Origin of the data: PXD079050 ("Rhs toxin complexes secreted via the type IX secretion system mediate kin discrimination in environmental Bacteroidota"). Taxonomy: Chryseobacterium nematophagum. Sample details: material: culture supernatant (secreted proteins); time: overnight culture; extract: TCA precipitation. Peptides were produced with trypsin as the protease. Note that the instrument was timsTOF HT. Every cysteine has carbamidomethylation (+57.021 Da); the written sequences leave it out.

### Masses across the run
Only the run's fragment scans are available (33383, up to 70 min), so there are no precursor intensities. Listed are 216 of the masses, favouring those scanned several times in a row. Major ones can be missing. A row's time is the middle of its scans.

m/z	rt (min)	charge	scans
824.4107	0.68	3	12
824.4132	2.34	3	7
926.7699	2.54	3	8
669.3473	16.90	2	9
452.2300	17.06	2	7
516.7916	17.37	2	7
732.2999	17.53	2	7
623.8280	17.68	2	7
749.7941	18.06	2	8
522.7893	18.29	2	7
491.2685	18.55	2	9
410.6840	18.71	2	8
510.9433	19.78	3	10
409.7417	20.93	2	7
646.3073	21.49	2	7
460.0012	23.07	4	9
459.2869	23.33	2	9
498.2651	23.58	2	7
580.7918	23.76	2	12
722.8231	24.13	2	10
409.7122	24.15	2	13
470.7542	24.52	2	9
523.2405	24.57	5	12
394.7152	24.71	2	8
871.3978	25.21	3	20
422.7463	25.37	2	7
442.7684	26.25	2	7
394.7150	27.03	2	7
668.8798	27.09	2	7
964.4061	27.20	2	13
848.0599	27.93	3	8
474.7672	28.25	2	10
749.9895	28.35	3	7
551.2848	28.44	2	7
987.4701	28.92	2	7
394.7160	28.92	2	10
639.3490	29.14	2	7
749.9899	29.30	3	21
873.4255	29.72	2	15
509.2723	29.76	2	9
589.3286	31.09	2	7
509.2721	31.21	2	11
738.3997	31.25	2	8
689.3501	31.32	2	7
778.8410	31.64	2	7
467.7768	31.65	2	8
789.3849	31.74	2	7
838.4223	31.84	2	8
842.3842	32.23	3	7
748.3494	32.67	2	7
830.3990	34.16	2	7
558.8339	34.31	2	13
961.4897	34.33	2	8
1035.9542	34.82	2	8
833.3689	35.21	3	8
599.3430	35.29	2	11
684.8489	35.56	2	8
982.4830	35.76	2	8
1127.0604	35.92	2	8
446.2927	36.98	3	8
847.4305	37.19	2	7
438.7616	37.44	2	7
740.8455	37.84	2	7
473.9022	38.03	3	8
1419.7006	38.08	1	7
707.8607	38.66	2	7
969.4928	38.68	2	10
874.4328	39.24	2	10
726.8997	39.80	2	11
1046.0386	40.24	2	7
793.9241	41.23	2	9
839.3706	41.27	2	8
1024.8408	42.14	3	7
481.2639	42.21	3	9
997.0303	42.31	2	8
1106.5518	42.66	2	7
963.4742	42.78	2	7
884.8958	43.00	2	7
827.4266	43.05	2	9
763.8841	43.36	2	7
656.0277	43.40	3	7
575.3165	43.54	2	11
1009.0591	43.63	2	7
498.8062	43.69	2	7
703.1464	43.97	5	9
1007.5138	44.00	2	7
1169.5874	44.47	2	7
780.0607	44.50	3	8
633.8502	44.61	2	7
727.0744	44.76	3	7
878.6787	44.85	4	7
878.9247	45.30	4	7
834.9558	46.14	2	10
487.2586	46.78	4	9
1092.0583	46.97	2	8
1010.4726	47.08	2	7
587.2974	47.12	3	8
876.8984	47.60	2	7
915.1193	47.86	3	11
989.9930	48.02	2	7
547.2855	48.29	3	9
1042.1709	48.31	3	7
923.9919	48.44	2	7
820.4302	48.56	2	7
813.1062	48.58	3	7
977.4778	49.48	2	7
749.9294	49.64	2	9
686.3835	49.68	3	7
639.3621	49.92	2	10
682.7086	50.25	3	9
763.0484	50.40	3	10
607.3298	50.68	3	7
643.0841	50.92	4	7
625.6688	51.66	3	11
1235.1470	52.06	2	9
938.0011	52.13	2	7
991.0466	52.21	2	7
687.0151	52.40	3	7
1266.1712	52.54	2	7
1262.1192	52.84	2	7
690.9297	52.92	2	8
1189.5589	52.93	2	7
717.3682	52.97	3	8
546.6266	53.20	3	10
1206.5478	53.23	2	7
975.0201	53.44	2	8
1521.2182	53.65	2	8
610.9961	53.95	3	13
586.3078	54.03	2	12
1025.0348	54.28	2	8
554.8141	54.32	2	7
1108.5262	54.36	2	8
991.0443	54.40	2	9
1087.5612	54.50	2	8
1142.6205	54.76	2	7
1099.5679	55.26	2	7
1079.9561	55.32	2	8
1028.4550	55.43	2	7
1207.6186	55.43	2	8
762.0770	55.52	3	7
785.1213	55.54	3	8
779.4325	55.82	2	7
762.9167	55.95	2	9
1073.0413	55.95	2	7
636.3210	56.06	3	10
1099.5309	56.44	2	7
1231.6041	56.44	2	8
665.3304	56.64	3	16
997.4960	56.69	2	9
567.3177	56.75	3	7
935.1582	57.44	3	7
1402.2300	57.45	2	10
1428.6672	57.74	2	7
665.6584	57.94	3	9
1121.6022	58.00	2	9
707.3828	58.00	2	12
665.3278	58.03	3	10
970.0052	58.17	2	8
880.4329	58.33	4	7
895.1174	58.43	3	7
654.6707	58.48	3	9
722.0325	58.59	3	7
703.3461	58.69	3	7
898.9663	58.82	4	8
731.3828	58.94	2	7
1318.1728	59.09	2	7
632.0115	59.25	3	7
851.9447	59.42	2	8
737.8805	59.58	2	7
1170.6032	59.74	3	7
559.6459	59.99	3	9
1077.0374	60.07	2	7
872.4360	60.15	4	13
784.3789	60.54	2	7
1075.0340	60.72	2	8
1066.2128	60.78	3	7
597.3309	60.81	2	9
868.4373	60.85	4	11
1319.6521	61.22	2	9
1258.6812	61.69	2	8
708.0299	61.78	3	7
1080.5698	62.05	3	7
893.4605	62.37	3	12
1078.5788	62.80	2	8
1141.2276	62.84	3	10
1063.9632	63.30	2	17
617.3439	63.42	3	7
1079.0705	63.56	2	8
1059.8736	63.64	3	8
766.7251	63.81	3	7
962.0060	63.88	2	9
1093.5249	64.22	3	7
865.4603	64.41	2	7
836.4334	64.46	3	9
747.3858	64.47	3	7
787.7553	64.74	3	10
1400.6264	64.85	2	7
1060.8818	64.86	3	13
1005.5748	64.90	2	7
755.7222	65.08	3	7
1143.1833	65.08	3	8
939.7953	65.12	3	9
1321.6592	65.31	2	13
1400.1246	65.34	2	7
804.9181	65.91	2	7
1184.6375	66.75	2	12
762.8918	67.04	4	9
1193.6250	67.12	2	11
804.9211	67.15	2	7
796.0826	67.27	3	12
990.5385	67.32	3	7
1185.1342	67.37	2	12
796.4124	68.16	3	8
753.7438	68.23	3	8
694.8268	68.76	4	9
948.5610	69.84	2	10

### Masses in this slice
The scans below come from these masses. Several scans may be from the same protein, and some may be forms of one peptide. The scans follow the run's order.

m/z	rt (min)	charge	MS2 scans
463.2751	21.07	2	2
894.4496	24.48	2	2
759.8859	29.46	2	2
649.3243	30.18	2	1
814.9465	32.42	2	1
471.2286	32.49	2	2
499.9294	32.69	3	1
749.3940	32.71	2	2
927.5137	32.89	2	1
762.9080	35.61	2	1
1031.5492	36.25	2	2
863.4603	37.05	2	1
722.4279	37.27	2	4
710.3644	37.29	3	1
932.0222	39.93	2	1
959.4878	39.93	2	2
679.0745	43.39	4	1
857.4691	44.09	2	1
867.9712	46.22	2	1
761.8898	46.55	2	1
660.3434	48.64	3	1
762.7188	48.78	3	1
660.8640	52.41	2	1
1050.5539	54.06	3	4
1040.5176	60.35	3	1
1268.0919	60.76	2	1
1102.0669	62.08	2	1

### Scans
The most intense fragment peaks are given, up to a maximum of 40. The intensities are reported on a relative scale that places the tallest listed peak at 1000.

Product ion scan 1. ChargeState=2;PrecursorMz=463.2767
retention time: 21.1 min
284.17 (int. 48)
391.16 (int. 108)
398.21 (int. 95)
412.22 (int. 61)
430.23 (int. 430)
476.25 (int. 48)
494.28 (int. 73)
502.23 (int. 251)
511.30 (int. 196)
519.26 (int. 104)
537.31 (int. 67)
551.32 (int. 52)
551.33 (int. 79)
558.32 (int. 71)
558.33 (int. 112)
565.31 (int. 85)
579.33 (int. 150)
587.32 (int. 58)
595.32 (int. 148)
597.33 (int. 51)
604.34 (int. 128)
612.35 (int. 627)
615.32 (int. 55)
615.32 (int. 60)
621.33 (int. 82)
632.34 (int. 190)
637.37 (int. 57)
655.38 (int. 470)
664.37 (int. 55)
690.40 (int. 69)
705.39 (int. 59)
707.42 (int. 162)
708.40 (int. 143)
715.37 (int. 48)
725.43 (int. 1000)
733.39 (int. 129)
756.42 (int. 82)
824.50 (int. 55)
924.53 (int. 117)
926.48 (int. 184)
Explained peaks:
725.43  y6
612.35  y5
511.30  y4
707.42  y6-18
595.32  y5-17
708.40  y6-17
398.21  y3
494.28  y4-17
824.50  y7
284.17  y2
Rank 1: TVITINHK 99%
Another precursor seems to contribute: KFENITPKPDAK/3 at m/z 463.26, with y4 430.23, y5 558.33, b5 632.34, y6 655.38, b6 733.39, y7 756.42

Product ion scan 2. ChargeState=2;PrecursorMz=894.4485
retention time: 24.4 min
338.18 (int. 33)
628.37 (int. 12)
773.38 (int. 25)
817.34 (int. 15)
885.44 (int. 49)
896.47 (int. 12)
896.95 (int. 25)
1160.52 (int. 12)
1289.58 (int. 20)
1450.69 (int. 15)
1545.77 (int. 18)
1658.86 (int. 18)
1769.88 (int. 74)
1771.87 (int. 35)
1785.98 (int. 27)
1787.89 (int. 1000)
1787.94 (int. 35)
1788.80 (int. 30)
Explained peaks:
1787.89  prec
885.44  prec-18(2+)
338.18  y2
773.38  y12(2+)
1289.58  y10
1545.77  y12
1658.86  y13
1450.69  b12
817.34  y6
628.37  b5
1160.52  y9
Rank 1: EIKKEETLNYSDYR 90%

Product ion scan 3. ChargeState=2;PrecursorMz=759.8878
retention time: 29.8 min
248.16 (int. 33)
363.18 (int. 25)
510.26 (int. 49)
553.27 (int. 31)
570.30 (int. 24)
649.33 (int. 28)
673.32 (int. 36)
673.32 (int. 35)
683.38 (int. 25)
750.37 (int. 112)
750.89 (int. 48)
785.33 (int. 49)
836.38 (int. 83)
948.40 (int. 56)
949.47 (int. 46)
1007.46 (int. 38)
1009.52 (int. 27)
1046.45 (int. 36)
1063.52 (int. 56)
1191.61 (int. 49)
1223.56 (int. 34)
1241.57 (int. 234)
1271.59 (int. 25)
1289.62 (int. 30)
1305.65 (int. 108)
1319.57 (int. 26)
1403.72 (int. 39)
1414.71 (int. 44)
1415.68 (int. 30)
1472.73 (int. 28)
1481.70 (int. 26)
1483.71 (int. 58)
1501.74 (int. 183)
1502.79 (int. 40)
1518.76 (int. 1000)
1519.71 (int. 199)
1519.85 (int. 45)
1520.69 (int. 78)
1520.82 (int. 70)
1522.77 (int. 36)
Explained peaks:
1518.76  prec
1305.65  y10
836.38  y6
1063.52  y8
1191.61  y9
510.26  y4
949.47  y7
673.32  y5
248.16  y2
553.27  b5-17
1009.52  b8
363.18  y3
1271.59  b10
683.38  b6
570.30  b5
Rank 1: NVNKNIYYFDTK 99%

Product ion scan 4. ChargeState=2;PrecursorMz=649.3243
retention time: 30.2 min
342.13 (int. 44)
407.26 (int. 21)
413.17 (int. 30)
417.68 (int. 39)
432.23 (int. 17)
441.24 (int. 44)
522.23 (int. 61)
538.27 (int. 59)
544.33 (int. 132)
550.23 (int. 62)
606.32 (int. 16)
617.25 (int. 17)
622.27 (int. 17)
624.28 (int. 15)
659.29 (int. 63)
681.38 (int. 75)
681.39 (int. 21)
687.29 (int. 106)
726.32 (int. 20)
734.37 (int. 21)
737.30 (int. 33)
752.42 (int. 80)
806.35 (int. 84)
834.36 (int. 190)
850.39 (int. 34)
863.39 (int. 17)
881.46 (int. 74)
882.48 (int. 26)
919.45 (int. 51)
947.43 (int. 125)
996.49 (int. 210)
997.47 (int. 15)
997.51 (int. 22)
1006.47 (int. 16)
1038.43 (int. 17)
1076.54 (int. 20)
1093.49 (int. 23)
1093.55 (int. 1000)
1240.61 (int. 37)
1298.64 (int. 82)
Explained peaks:
1093.55  y9
996.49  y8
544.33  y4
687.29  int PDEAHH
752.42  y6
681.38  y5
881.46  y7
538.27  y9-18(2+)
441.24  y7(2+)
342.13  int PDE
1240.61  y10
413.17  int PDEA
407.26  y3
432.23  y7-18(2+)
617.25  b6
1038.43  b9
Rank 1: GFPDEAHHFLK 99%

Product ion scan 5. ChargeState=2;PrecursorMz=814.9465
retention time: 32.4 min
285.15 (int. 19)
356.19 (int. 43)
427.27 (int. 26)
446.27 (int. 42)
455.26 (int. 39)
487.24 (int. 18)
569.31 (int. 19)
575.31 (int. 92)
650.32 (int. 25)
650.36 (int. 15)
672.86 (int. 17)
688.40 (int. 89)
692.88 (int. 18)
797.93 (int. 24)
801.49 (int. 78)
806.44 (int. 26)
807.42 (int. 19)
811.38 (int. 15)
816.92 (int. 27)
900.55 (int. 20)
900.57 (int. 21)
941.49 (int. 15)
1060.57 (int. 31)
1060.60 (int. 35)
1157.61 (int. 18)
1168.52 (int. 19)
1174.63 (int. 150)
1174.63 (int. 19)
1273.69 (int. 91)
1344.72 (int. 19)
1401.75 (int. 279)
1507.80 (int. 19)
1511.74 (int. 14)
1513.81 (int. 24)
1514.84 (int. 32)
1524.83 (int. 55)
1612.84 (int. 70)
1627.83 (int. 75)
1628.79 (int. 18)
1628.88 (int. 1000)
Explained peaks:
1628.88  prec
1401.75  y13
1174.63  y10
575.31  y5
1273.69  y11
688.40  y6
801.49  y7
356.19  b4
446.27  y4
455.26  b5
1514.84  y14
1060.57  y9
806.44  prec-17(2+)
427.27  a5
900.55  y8
285.15  b3
569.31  b6
1344.72  y12
487.24  int NCVL
692.88  y13-17(2+)
1157.61  y10-17
672.86  y12(2+)
941.49  b9
811.38  b8-17
Rank 1: NIGAVNCVLIENGKK 99%

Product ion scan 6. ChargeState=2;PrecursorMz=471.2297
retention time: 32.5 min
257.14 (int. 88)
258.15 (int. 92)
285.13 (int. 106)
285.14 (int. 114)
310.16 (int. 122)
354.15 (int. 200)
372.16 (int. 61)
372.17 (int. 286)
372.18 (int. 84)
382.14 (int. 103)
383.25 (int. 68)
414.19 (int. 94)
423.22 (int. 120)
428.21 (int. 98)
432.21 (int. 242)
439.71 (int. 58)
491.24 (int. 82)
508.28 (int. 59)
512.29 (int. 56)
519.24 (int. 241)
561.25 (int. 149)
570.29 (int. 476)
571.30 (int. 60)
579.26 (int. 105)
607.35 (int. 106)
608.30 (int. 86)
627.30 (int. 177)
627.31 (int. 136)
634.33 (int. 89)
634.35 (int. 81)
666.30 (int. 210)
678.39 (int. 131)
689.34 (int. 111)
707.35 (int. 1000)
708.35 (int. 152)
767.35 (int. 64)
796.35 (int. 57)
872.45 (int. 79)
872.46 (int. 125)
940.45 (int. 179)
Explained peaks:
707.35  y5
570.29  y4
372.17  b3
519.24  b4
666.30  b5
354.15  b3-18
561.25  int HFFE
423.22  y3
285.14  int FH
689.34  y5-18
258.15  y2-18
491.24  a4
Rank 1: SFHFFEK 99%

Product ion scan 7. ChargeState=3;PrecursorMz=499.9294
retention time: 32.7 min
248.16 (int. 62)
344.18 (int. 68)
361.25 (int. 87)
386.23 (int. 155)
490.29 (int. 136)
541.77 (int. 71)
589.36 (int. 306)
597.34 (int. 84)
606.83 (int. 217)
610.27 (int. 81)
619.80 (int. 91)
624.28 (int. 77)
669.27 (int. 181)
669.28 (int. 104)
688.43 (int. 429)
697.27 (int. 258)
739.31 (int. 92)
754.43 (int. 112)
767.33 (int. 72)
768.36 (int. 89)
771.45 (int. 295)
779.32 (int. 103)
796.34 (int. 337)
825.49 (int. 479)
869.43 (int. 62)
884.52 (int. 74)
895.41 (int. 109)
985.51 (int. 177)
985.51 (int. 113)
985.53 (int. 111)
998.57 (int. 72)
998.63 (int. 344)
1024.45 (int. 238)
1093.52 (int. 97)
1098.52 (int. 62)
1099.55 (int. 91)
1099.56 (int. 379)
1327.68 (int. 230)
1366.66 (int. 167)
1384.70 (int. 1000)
Explained peaks:
1384.70  y12
825.49  y7
688.43  y6
1099.56  y9
589.36  y5
1327.68  y11
606.83  y10(2+)
1366.66  y12-18
490.29  y4
985.51  y8
361.25  y3
541.77  y9-17(2+)
248.16  y2
Rank 1: IGDINCHVVELTK 99%

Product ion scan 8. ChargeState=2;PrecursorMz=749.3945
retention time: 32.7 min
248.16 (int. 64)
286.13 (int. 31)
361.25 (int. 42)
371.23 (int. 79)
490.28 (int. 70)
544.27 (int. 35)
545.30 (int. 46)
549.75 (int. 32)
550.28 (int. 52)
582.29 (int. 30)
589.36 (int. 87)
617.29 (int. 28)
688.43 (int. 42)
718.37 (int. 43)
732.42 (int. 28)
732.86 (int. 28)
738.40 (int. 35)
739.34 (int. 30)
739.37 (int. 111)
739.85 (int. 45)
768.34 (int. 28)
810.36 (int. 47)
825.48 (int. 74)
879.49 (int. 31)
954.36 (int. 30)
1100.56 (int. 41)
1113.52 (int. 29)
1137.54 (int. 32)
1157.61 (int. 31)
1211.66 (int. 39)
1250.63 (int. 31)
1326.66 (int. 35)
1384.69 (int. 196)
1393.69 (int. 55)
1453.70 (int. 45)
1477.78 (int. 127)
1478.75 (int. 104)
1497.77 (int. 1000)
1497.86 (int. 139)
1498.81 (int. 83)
The same neutral mass as scan 7, in a different charge state and at about the same time. Recurring here: scan 7's y2, y3, y4, y5, y6, y7 and y12.
Explained peaks:
1497.77  prec
1384.69  y12
589.36  y5
825.48  y7
490.28  y4
248.16  y2
550.28  y9(2+)
810.36  b7
688.43  y6
361.25  y3
1137.54  b10
286.13  b3
1250.63  b11
617.29  b11-17(2+)
Rank 1: IGDINCHVVELTK 99%

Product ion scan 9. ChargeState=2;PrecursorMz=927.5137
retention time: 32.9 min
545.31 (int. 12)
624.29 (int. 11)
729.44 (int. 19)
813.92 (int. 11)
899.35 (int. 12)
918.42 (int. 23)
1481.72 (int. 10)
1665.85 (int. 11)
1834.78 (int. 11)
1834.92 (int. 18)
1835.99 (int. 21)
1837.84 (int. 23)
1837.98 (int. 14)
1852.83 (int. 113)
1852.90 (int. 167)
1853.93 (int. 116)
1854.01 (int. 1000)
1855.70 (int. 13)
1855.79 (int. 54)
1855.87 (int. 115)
Explained peaks:
1854.01  prec
729.44  b7
624.29  y6
813.92  y15(2+)
Rank 1: KVGSLIMPYKIESSSSK 60%

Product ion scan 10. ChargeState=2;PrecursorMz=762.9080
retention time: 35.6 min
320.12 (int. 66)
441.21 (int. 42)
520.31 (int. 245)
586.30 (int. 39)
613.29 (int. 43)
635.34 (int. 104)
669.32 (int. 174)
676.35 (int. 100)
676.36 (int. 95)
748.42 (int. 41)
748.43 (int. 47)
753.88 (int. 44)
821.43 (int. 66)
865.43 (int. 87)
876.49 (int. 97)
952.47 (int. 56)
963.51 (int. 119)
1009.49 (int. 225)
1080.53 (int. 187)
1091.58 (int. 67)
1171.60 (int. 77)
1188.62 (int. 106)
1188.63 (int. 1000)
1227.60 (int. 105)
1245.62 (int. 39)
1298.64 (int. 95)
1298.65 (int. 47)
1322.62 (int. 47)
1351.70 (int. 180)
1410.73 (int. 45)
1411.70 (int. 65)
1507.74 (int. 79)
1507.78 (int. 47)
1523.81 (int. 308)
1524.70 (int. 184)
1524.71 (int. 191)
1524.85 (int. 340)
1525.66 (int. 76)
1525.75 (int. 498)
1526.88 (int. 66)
Explained peaks:
1009.49  y10
1080.53  y11
1227.60  y12
1298.64  y13
865.43  y8
1411.70  y14
952.47  y9
Rank 1: ILAFAGSTSSTSINR 90%
Another precursor seems to contribute: SSYPQSQIDPYIK/2 at m/z 763.38, with y4 520.31, y5 635.34, y6 748.43, y7 876.49, y8 963.51, y10 1188.63, y11 1351.70

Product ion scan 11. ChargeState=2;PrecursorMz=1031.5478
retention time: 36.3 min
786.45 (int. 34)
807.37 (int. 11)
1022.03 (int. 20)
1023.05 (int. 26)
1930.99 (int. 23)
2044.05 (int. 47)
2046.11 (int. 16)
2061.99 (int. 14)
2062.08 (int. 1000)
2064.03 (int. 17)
Explained peaks:
2062.08  prec
786.45  y7
807.37  b7
Rank 1: AVQYVMDKNNIPSQIVSR 60%

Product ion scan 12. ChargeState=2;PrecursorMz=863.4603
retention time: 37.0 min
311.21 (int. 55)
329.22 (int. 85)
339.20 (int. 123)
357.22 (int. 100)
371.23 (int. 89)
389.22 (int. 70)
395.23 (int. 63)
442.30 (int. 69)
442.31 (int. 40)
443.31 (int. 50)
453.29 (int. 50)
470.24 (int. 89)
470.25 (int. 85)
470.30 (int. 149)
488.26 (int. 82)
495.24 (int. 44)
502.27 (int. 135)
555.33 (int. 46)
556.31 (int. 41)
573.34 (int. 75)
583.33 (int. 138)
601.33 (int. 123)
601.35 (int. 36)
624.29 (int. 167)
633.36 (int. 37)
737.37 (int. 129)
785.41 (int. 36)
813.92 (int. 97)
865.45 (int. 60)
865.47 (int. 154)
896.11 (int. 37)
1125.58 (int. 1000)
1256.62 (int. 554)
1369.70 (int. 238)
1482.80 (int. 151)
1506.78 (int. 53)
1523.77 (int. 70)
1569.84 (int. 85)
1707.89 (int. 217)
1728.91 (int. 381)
Explained peaks:
1125.58  y10
1256.62  y11
1369.70  y12
624.29  y6
865.47  y8
1482.80  y13
470.30  b5
583.33  b6-18
737.37  y7
339.20  b4-18
601.33  b6
357.22  b4
813.92  y15(2+)
371.23  int KIE
329.22  a4
1569.84  y14
389.22  int PYK
495.24  y5
785.41  y14(2+)
Rank 1: VGSLIMPYKIESSSSK 99%

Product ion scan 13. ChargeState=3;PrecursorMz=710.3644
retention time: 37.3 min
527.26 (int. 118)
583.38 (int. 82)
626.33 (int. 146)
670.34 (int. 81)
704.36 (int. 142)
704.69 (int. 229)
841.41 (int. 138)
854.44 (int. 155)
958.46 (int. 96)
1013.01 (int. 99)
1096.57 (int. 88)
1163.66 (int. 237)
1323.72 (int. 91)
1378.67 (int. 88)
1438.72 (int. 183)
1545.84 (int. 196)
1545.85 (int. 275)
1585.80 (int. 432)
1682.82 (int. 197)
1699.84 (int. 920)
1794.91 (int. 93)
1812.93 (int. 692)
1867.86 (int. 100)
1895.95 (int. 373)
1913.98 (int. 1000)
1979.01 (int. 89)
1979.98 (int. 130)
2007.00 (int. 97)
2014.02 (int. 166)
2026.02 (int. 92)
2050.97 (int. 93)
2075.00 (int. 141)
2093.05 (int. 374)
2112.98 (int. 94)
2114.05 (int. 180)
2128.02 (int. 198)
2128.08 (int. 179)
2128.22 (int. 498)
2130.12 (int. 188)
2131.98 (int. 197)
Explained peaks:
1913.98  y16
1699.84  y14
1812.93  y15
1585.80  y13
1895.95  y16-18
704.69  prec-17(3+)
1682.82  y14-17
1438.72  y12
854.44  y7
626.33  y5
704.36  prec-18(3+)
841.41  y14-18(2+)
527.26  y4
1794.91  y15-18
1323.72  y11
1096.57  y9
Rank 1: NTTLNFDNLNKDIVDQHK 99%

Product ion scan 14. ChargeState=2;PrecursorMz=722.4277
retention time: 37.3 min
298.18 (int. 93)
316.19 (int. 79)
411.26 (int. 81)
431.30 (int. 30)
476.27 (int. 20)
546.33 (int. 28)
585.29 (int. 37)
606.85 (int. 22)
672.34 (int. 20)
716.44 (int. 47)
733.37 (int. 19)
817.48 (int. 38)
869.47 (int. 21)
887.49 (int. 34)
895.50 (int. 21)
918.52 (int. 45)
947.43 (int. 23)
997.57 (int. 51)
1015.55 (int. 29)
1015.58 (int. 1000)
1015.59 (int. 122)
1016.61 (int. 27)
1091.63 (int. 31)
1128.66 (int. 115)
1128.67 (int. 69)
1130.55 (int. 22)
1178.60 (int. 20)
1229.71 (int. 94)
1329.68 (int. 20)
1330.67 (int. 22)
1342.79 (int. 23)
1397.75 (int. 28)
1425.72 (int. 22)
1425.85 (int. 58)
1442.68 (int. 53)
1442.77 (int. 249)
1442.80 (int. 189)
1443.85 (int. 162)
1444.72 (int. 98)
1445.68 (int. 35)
Explained peaks:
1015.58  y10
1443.85  prec
1229.71  y12
298.18  b3-18
411.26  b4-18
316.19  b3
1128.67  y11
997.57  y10-18
716.44  y7
918.52  y9
817.48  y8
585.29  int PTTGID
431.30  y4
546.33  y5
1342.79  y13
606.85  y12-17(2+)
Rank 1: TLTLPTTGIDVGKK 99%

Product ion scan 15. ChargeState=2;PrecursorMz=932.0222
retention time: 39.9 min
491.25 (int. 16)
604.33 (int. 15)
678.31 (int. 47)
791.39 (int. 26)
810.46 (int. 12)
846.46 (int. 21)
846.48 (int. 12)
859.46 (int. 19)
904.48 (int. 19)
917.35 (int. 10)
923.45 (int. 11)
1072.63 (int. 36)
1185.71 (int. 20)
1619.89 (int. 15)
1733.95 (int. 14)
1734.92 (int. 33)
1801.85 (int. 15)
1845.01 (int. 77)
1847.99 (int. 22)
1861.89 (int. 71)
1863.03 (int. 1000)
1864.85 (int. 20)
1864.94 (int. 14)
Explained peaks:
1863.03  prec
678.31  b6
1072.63  y9
1734.92  y15
791.39  b7
846.46  y7
1185.71  y10
904.48  b8
859.46  y15-17(2+)
491.25  y4
1619.89  y14
604.33  y5
810.46  y14(2+)
Rank 1: KDGDYVILLNKIETNK 99%

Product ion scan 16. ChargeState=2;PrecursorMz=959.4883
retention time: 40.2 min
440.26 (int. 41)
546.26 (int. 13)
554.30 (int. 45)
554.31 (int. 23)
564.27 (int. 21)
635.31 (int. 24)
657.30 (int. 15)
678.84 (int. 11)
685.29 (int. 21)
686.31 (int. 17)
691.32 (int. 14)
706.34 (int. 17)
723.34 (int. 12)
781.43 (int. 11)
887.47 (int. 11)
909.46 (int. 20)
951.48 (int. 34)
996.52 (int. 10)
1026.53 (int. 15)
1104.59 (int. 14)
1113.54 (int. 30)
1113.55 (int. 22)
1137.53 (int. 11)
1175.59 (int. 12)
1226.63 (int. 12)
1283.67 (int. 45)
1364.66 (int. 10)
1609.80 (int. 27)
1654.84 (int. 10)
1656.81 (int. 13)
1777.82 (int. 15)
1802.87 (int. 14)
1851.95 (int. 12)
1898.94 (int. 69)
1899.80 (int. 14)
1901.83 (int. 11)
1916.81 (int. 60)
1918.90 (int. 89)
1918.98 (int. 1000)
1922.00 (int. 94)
Explained peaks:
1283.67  y12
440.26  y4
635.31  b6
554.31  y5
1113.55  y10
564.27  b5
1026.53  y9
546.26  b5-18
1226.63  y11
1137.53  b11
781.43  y7
1364.66  b13
Rank 1: VYVSN[Deamidated]AGLSNMNINPAPR 45%

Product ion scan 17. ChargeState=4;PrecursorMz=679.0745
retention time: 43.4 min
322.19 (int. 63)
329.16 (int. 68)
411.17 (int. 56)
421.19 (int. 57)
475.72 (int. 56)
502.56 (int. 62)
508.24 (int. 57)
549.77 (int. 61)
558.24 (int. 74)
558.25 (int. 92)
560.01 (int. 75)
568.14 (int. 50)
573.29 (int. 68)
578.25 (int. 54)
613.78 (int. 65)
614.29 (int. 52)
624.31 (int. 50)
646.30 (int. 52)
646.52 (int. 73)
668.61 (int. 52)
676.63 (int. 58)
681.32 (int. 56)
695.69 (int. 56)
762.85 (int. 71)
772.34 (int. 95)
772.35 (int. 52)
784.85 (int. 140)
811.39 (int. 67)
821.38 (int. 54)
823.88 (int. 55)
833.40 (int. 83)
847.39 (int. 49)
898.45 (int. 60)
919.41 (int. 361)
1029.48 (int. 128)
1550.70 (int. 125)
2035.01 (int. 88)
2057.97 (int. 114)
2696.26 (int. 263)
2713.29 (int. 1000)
Explained peaks:
919.41  y7
784.85  b13(2+)
1550.70  b13-18
772.34  y6
558.24  y4
329.16  y5(2+)
573.29  y9(2+)
421.19  y3
508.24  y8-17(2+)
821.38  b7
578.25  b5
Rank 1: [Gln->pyro-Glu]-QSIEHDKQFENQTLIFDVHDMR 90%

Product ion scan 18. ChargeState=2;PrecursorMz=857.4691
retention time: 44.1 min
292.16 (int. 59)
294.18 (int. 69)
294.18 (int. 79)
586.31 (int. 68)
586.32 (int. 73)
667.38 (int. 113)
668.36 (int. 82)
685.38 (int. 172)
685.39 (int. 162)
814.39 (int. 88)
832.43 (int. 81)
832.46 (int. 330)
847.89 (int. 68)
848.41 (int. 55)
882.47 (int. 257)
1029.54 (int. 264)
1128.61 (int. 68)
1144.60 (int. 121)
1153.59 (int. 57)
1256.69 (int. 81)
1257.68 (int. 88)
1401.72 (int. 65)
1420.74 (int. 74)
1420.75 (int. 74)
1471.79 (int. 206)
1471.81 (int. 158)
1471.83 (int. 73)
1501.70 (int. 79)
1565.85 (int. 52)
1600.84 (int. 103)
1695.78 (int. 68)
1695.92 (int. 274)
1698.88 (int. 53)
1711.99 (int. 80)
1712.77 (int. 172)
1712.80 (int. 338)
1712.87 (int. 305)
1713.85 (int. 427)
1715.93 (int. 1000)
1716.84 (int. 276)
Explained peaks:
832.46  b7
1029.54  y8
882.47  y7
1471.79  y12
685.39  b6
1144.60  b10
667.38  b6-18
1600.84  y13
1257.68  b11
668.36  b6-17
1256.69  y10
294.18  y2
1420.75  b12
586.32  b5
1128.61  y9
Rank 1: IETNKVFPTNIYKF 99%

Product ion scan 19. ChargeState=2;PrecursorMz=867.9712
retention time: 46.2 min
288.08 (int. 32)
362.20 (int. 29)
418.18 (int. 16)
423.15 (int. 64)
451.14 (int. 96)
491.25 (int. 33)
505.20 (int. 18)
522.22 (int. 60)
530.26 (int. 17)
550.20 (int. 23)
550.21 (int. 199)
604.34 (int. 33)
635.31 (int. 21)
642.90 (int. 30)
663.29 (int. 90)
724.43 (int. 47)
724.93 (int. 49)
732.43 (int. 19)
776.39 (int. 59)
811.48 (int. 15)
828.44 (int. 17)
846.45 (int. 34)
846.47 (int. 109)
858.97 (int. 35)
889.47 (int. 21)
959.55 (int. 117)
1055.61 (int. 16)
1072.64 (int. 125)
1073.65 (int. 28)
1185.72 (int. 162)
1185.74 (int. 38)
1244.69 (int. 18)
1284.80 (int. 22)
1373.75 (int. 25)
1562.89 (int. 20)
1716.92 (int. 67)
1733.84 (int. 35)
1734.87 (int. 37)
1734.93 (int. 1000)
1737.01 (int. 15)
Relative to scan 15, the neutral mass is about 128.10 Da lighter. Recurring here: scan 15's y4, y5, y7, y9 and y10. Moved by the same mass: that scan's b6 to 550.21 (b5 here), b7 to 663.29 (b6 here), b8 to 776.39 (b7 here).
Explained peaks:
1734.93  prec
550.21  b5
1185.72  y10
1072.64  y9
959.55  y8
846.47  y7
451.14  b4
663.29  b6
423.15  a4
522.22  a5
776.39  b7
724.93  y12(2+) isotope
724.43  y12(2+)
858.97  prec-18(2+)
604.34  y5
491.25  y4
288.08  b3
642.90  y11(2+)
362.20  y3
1373.75  b12
1284.80  y11
889.47  b8
635.31  a6
1562.89  y13
732.43  y6
1244.69  b11
1055.61  y9-17
Rank 1: DGDYVILLNKIETNK 99%

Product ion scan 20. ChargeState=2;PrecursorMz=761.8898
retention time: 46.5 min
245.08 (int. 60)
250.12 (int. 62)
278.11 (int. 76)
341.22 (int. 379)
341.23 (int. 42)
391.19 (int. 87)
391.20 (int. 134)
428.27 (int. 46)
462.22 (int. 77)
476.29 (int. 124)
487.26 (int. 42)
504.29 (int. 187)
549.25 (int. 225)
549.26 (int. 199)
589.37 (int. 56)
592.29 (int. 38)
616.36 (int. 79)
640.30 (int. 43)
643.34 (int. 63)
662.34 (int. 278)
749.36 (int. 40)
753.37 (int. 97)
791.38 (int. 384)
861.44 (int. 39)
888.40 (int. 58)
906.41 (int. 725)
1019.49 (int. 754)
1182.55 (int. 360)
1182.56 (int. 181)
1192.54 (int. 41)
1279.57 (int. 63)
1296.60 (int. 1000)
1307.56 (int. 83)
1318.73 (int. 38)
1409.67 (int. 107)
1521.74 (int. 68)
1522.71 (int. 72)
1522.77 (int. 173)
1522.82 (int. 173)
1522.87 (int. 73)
Explained peaks:
1296.60  y11
1019.49  y9
906.41  y8
791.38  y7
341.22  b3
662.34  y6
549.25  y5
504.29  b4
1182.56  y10
1522.77  prec
476.29  a4
1409.67  y12
753.37  prec-17(2+)
462.22  y4
1279.57  y11-17
245.08  int DE
888.40  y8-18
487.26  b4-17
861.44  b7
Rank 1: IINYLDELSDEAK 99%

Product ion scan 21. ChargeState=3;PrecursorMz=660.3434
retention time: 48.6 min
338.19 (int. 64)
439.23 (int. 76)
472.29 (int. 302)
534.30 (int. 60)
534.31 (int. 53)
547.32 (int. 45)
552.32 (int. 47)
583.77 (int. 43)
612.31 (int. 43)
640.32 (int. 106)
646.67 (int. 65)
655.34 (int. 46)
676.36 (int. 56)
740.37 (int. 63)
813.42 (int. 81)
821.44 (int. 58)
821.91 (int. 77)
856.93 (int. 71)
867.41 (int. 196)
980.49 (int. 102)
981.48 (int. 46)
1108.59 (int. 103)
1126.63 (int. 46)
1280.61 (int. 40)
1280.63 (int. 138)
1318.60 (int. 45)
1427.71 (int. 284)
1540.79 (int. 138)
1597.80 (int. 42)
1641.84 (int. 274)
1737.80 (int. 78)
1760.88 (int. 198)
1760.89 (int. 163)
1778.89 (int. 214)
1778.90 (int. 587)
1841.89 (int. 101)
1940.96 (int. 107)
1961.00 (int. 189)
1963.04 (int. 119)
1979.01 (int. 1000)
Explained peaks:
1979.01  prec
1427.71  b13
1641.84  b15
1540.79  b14
439.23  y3
338.19  y2
534.31  y4-18
552.32  y4
Rank 1: TPDHMALVYGDVKLTYR 60%

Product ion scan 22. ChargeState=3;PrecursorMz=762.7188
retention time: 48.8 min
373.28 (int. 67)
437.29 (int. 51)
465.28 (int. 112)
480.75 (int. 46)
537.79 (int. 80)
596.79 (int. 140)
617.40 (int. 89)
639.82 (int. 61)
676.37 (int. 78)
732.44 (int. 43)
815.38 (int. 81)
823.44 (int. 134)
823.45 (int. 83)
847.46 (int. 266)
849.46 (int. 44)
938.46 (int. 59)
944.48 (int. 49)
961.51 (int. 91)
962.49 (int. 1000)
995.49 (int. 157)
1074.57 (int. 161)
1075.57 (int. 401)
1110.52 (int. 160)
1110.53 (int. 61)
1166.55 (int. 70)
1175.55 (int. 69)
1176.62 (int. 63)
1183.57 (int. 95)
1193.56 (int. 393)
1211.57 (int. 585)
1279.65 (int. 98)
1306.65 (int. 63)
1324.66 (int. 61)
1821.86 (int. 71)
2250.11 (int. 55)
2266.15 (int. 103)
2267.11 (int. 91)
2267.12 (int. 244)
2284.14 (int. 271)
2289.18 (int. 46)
Explained peaks: -
Rank 1: no reliable match

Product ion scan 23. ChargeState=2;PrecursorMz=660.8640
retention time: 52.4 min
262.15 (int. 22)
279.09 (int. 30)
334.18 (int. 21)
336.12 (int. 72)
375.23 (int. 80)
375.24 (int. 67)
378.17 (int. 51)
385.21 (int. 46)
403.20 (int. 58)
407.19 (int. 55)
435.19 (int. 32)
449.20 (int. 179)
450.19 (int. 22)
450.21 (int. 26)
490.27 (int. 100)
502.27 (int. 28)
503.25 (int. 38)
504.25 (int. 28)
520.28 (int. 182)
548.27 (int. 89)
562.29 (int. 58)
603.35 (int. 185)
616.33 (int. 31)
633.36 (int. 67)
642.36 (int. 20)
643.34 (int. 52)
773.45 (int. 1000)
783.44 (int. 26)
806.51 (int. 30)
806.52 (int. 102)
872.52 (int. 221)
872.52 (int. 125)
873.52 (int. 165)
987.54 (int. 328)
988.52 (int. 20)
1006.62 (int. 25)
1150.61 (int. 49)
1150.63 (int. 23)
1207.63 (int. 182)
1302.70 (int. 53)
Explained peaks:
773.45  y7
987.54  y9
603.35  y5
1207.63  y11
520.28  a5
449.20  b4
872.52  y8
490.27  y4
548.27  b5
375.23  y3
336.12  int GYD
643.34  b6-18
378.17  int YDV
1150.61  y10
385.21  int DVLG
435.19  int GYDV
279.09  int YD
262.15  y2
334.18  b3
642.36  y6-18
Rank 1: LGYDVLGLDLSR 99%

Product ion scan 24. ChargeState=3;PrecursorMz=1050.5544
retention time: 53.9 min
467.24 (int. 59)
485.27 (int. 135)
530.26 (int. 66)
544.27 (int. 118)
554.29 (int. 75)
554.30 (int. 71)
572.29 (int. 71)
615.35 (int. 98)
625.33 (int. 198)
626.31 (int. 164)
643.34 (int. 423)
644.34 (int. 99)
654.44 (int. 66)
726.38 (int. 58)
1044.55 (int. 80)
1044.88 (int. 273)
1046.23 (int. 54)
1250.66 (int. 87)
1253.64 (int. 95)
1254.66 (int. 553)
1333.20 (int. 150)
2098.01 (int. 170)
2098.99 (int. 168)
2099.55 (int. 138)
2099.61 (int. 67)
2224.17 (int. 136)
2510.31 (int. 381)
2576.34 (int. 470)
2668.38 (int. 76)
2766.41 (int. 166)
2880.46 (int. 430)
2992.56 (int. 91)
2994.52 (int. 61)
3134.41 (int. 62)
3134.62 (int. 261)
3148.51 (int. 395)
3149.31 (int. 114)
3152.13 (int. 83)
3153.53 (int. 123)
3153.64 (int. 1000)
Explained peaks:
2880.46  y28
643.34  b7
1044.88  prec-17(3+)
625.33  b7-18
2766.41  y27
626.31  b7-17
1333.20  y26(2+)
2224.17  y21
485.27  b5
615.35  a7
1044.55  prec-18(3+)
554.29  b6-18
572.29  b6
654.44  y6
Rank 1: VGINTSAPDATLDIVANTADN[Deamidated]TKPDGLLVPR 25%; or VGINTSAPDATLDIVAN[Deamidated]TADNTKPDGLLVPR 25%
Same sequence; the site is what is uncertain.

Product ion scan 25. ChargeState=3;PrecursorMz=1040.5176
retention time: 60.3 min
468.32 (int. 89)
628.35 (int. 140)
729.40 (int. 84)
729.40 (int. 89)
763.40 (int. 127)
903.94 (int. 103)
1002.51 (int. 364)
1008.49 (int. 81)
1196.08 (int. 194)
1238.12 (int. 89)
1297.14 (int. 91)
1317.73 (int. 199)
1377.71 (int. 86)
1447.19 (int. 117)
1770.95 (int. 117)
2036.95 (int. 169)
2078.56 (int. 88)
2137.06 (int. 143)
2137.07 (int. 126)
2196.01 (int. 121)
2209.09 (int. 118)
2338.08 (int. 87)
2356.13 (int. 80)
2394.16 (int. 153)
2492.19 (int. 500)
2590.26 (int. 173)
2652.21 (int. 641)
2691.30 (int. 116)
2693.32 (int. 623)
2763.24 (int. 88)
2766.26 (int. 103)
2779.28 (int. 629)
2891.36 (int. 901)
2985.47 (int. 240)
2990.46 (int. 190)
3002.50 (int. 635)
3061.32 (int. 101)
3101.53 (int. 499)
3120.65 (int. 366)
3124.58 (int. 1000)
Explained peaks:
2652.21  y23
2492.19  y22
1196.08  y21(2+)
2036.95  y17
628.35  b5
763.40  y7
1447.19  y25(2+)
468.32  b4
2763.24  y24-17
729.40  b6
Rank 1: IIIQCTPVGTFPHIEDCLDFPFEGVSK 60%

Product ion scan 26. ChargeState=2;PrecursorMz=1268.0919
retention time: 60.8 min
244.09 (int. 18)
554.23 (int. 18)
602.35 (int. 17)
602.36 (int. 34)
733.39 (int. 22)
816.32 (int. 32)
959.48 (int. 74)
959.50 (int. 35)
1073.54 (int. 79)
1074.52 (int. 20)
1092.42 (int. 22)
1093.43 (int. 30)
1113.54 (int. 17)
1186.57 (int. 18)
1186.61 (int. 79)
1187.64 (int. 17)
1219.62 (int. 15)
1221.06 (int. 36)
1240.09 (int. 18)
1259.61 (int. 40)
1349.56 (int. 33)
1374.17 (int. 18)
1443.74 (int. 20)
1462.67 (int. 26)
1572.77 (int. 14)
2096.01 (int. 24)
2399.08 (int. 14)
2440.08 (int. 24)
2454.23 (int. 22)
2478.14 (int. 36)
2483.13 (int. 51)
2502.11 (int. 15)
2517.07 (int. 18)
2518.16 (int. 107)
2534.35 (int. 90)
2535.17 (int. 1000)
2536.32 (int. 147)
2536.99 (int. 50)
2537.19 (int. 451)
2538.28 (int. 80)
Explained peaks:
2535.17  prec
1073.54  y9
1186.61  y10
959.48  y8
1349.56  b11
816.32  b6
1093.43  b8 isotope
1462.67  b12
2096.01  y18
1092.42  b8
733.39  y6
1443.74  y13
554.23  b4
602.35  y5
1572.77  y14
Rank 1: FYENFDFESGIINPEMLNEVK 99%

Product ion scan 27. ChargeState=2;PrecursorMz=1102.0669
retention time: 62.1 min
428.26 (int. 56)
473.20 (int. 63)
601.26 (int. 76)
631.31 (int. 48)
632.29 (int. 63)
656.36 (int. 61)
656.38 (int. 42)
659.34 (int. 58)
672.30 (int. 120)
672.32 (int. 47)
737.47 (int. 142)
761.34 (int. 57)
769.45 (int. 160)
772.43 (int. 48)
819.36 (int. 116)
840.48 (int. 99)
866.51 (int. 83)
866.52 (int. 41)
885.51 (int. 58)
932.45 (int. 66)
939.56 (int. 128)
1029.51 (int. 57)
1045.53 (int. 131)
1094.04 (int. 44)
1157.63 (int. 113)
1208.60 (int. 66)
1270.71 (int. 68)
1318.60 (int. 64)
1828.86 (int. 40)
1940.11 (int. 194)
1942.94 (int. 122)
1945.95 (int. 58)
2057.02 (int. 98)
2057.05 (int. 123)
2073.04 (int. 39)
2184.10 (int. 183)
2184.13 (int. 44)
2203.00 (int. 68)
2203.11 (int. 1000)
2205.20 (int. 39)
Explained peaks: -
Rank 1: no confident match

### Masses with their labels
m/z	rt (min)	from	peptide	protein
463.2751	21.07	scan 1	TVITINHK	Histidine kinase (A0A3M7L8E5)
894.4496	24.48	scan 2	EIKKEETLNYSDYR	Histidine kinase (A0A3M7L8E5)
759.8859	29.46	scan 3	NVNKNIYYFDTK	Histidine kinase (A0A3M7L8E5)
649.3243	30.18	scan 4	GFPDEAHHFLK	NADPH-dependent oxidoreductase (A0A3M7TIT5)
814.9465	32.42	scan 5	NIGAVNCVLIENGKK	Shikimate dehydrogenase (A0A3M7LEC8)
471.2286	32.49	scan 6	SFHFFEK	Class I SAM-dependent methyltransferase (A0A3M7L794)
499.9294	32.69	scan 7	IGDINCHVVELTK	Histidine kinase (A0A3M7L8E5)
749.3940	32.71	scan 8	IGDINCHVVELTK	Histidine kinase (A0A3M7L8E5)
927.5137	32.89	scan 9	KVGSLIMPYKIESSSSK (uncertain)	Histidine kinase (A0A3M7L8E5), if the peptide is right
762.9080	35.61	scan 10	ILAFAGSTSSTSINR	NADPH-dependent oxidoreductase (A0A3M7TIT5)
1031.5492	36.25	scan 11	AVQYVMDKNNIPSQIVSR (uncertain)	Shikimate dehydrogenase (A0A3M7LEC8), if the peptide is right
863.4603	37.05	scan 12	VGSLIMPYKIESSSSK	Histidine kinase (A0A3M7L8E5)
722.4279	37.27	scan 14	TLTLPTTGIDVGKK	Uncharacterized protein (A0A3M7L999)
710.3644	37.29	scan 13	NTTLNFDNLNKDIVDQHK	Shikimate dehydrogenase (A0A3M7LEC8)
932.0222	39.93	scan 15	KDGDYVILLNKIETNK	Histidine kinase (A0A3M7L8E5)
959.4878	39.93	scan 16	VYVSN[Deamidated]AGLSNMNINPAPR (only a guess)	Uncharacterized protein (A0A3M7L999), if the peptide is right
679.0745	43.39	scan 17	[Gln->pyro-Glu]-QSIEHDKQFENQTLIFDVHDMR	Class I SAM-dependent methyltransferase (A0A3M7L794)
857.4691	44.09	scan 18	IETNKVFPTNIYKF	Histidine kinase (A0A3M7L8E5)
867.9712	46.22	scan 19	DGDYVILLNKIETNK	Histidine kinase (A0A3M7L8E5)
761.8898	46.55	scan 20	IINYLDELSDEAK	Shikimate dehydrogenase (A0A3M7LEC8)
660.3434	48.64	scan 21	TPDHMALVYGDVKLTYR (uncertain)	Amino acid adenylation domain-containing protein (A0A3M7THR1), if the peptide is right
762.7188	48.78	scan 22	not assigned	-
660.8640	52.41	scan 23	LGYDVLGLDLSR	Class I SAM-dependent methyltransferase (A0A3M7L794)
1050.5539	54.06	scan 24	VGINTSAPDATLDIVANTADN[Deamidated]TKPDGLLVPR (only a guess)	Uncharacterized protein (A0A3M7L999), if the peptide is right
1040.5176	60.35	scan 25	IIIQCTPVGTFPHIEDCLDFPFEGVSK (uncertain)	Shikimate dehydrogenase (A0A3M7LEC8), if the peptide is right
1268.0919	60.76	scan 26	FYENFDFESGIINPEMLNEVK	NADPH-dependent oxidoreductase (A0A3M7TIT5)
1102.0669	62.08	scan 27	not assigned	-

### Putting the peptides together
- Scans 1, 2, 3, 7, 8, 12, 15, 18 and 19: 8 peptides of Histidine kinase (D1632_11635, A0A3M7L8E5). These scans cover residues 72-79, 134-158, 165-178 and 180-220 of its 220 residues. Scan 9 may belong here too.
- Scans 4, 10 and 26: 3 peptides of NADPH-dependent oxidoreductase (D1631_15360, A0A3M7TIT5). These scans cover residues 3-17, 53-63 and 145-165 of its 177 residues.
- Scans 5, 13 and 20: 3 peptides of Shikimate dehydrogenase (D1632_05320, A0A3M7LEC8). These scans cover residues 70-97 and 151-168 of its 245 residues. Scans 11 and 25 may belong here too.
- Scans 6, 17 and 23: 3 peptides of Class I SAM-dependent methyltransferase (D1632_13550, A0A3M7L794). These scans cover residues 61-94 and 188-194 of its 240 residues.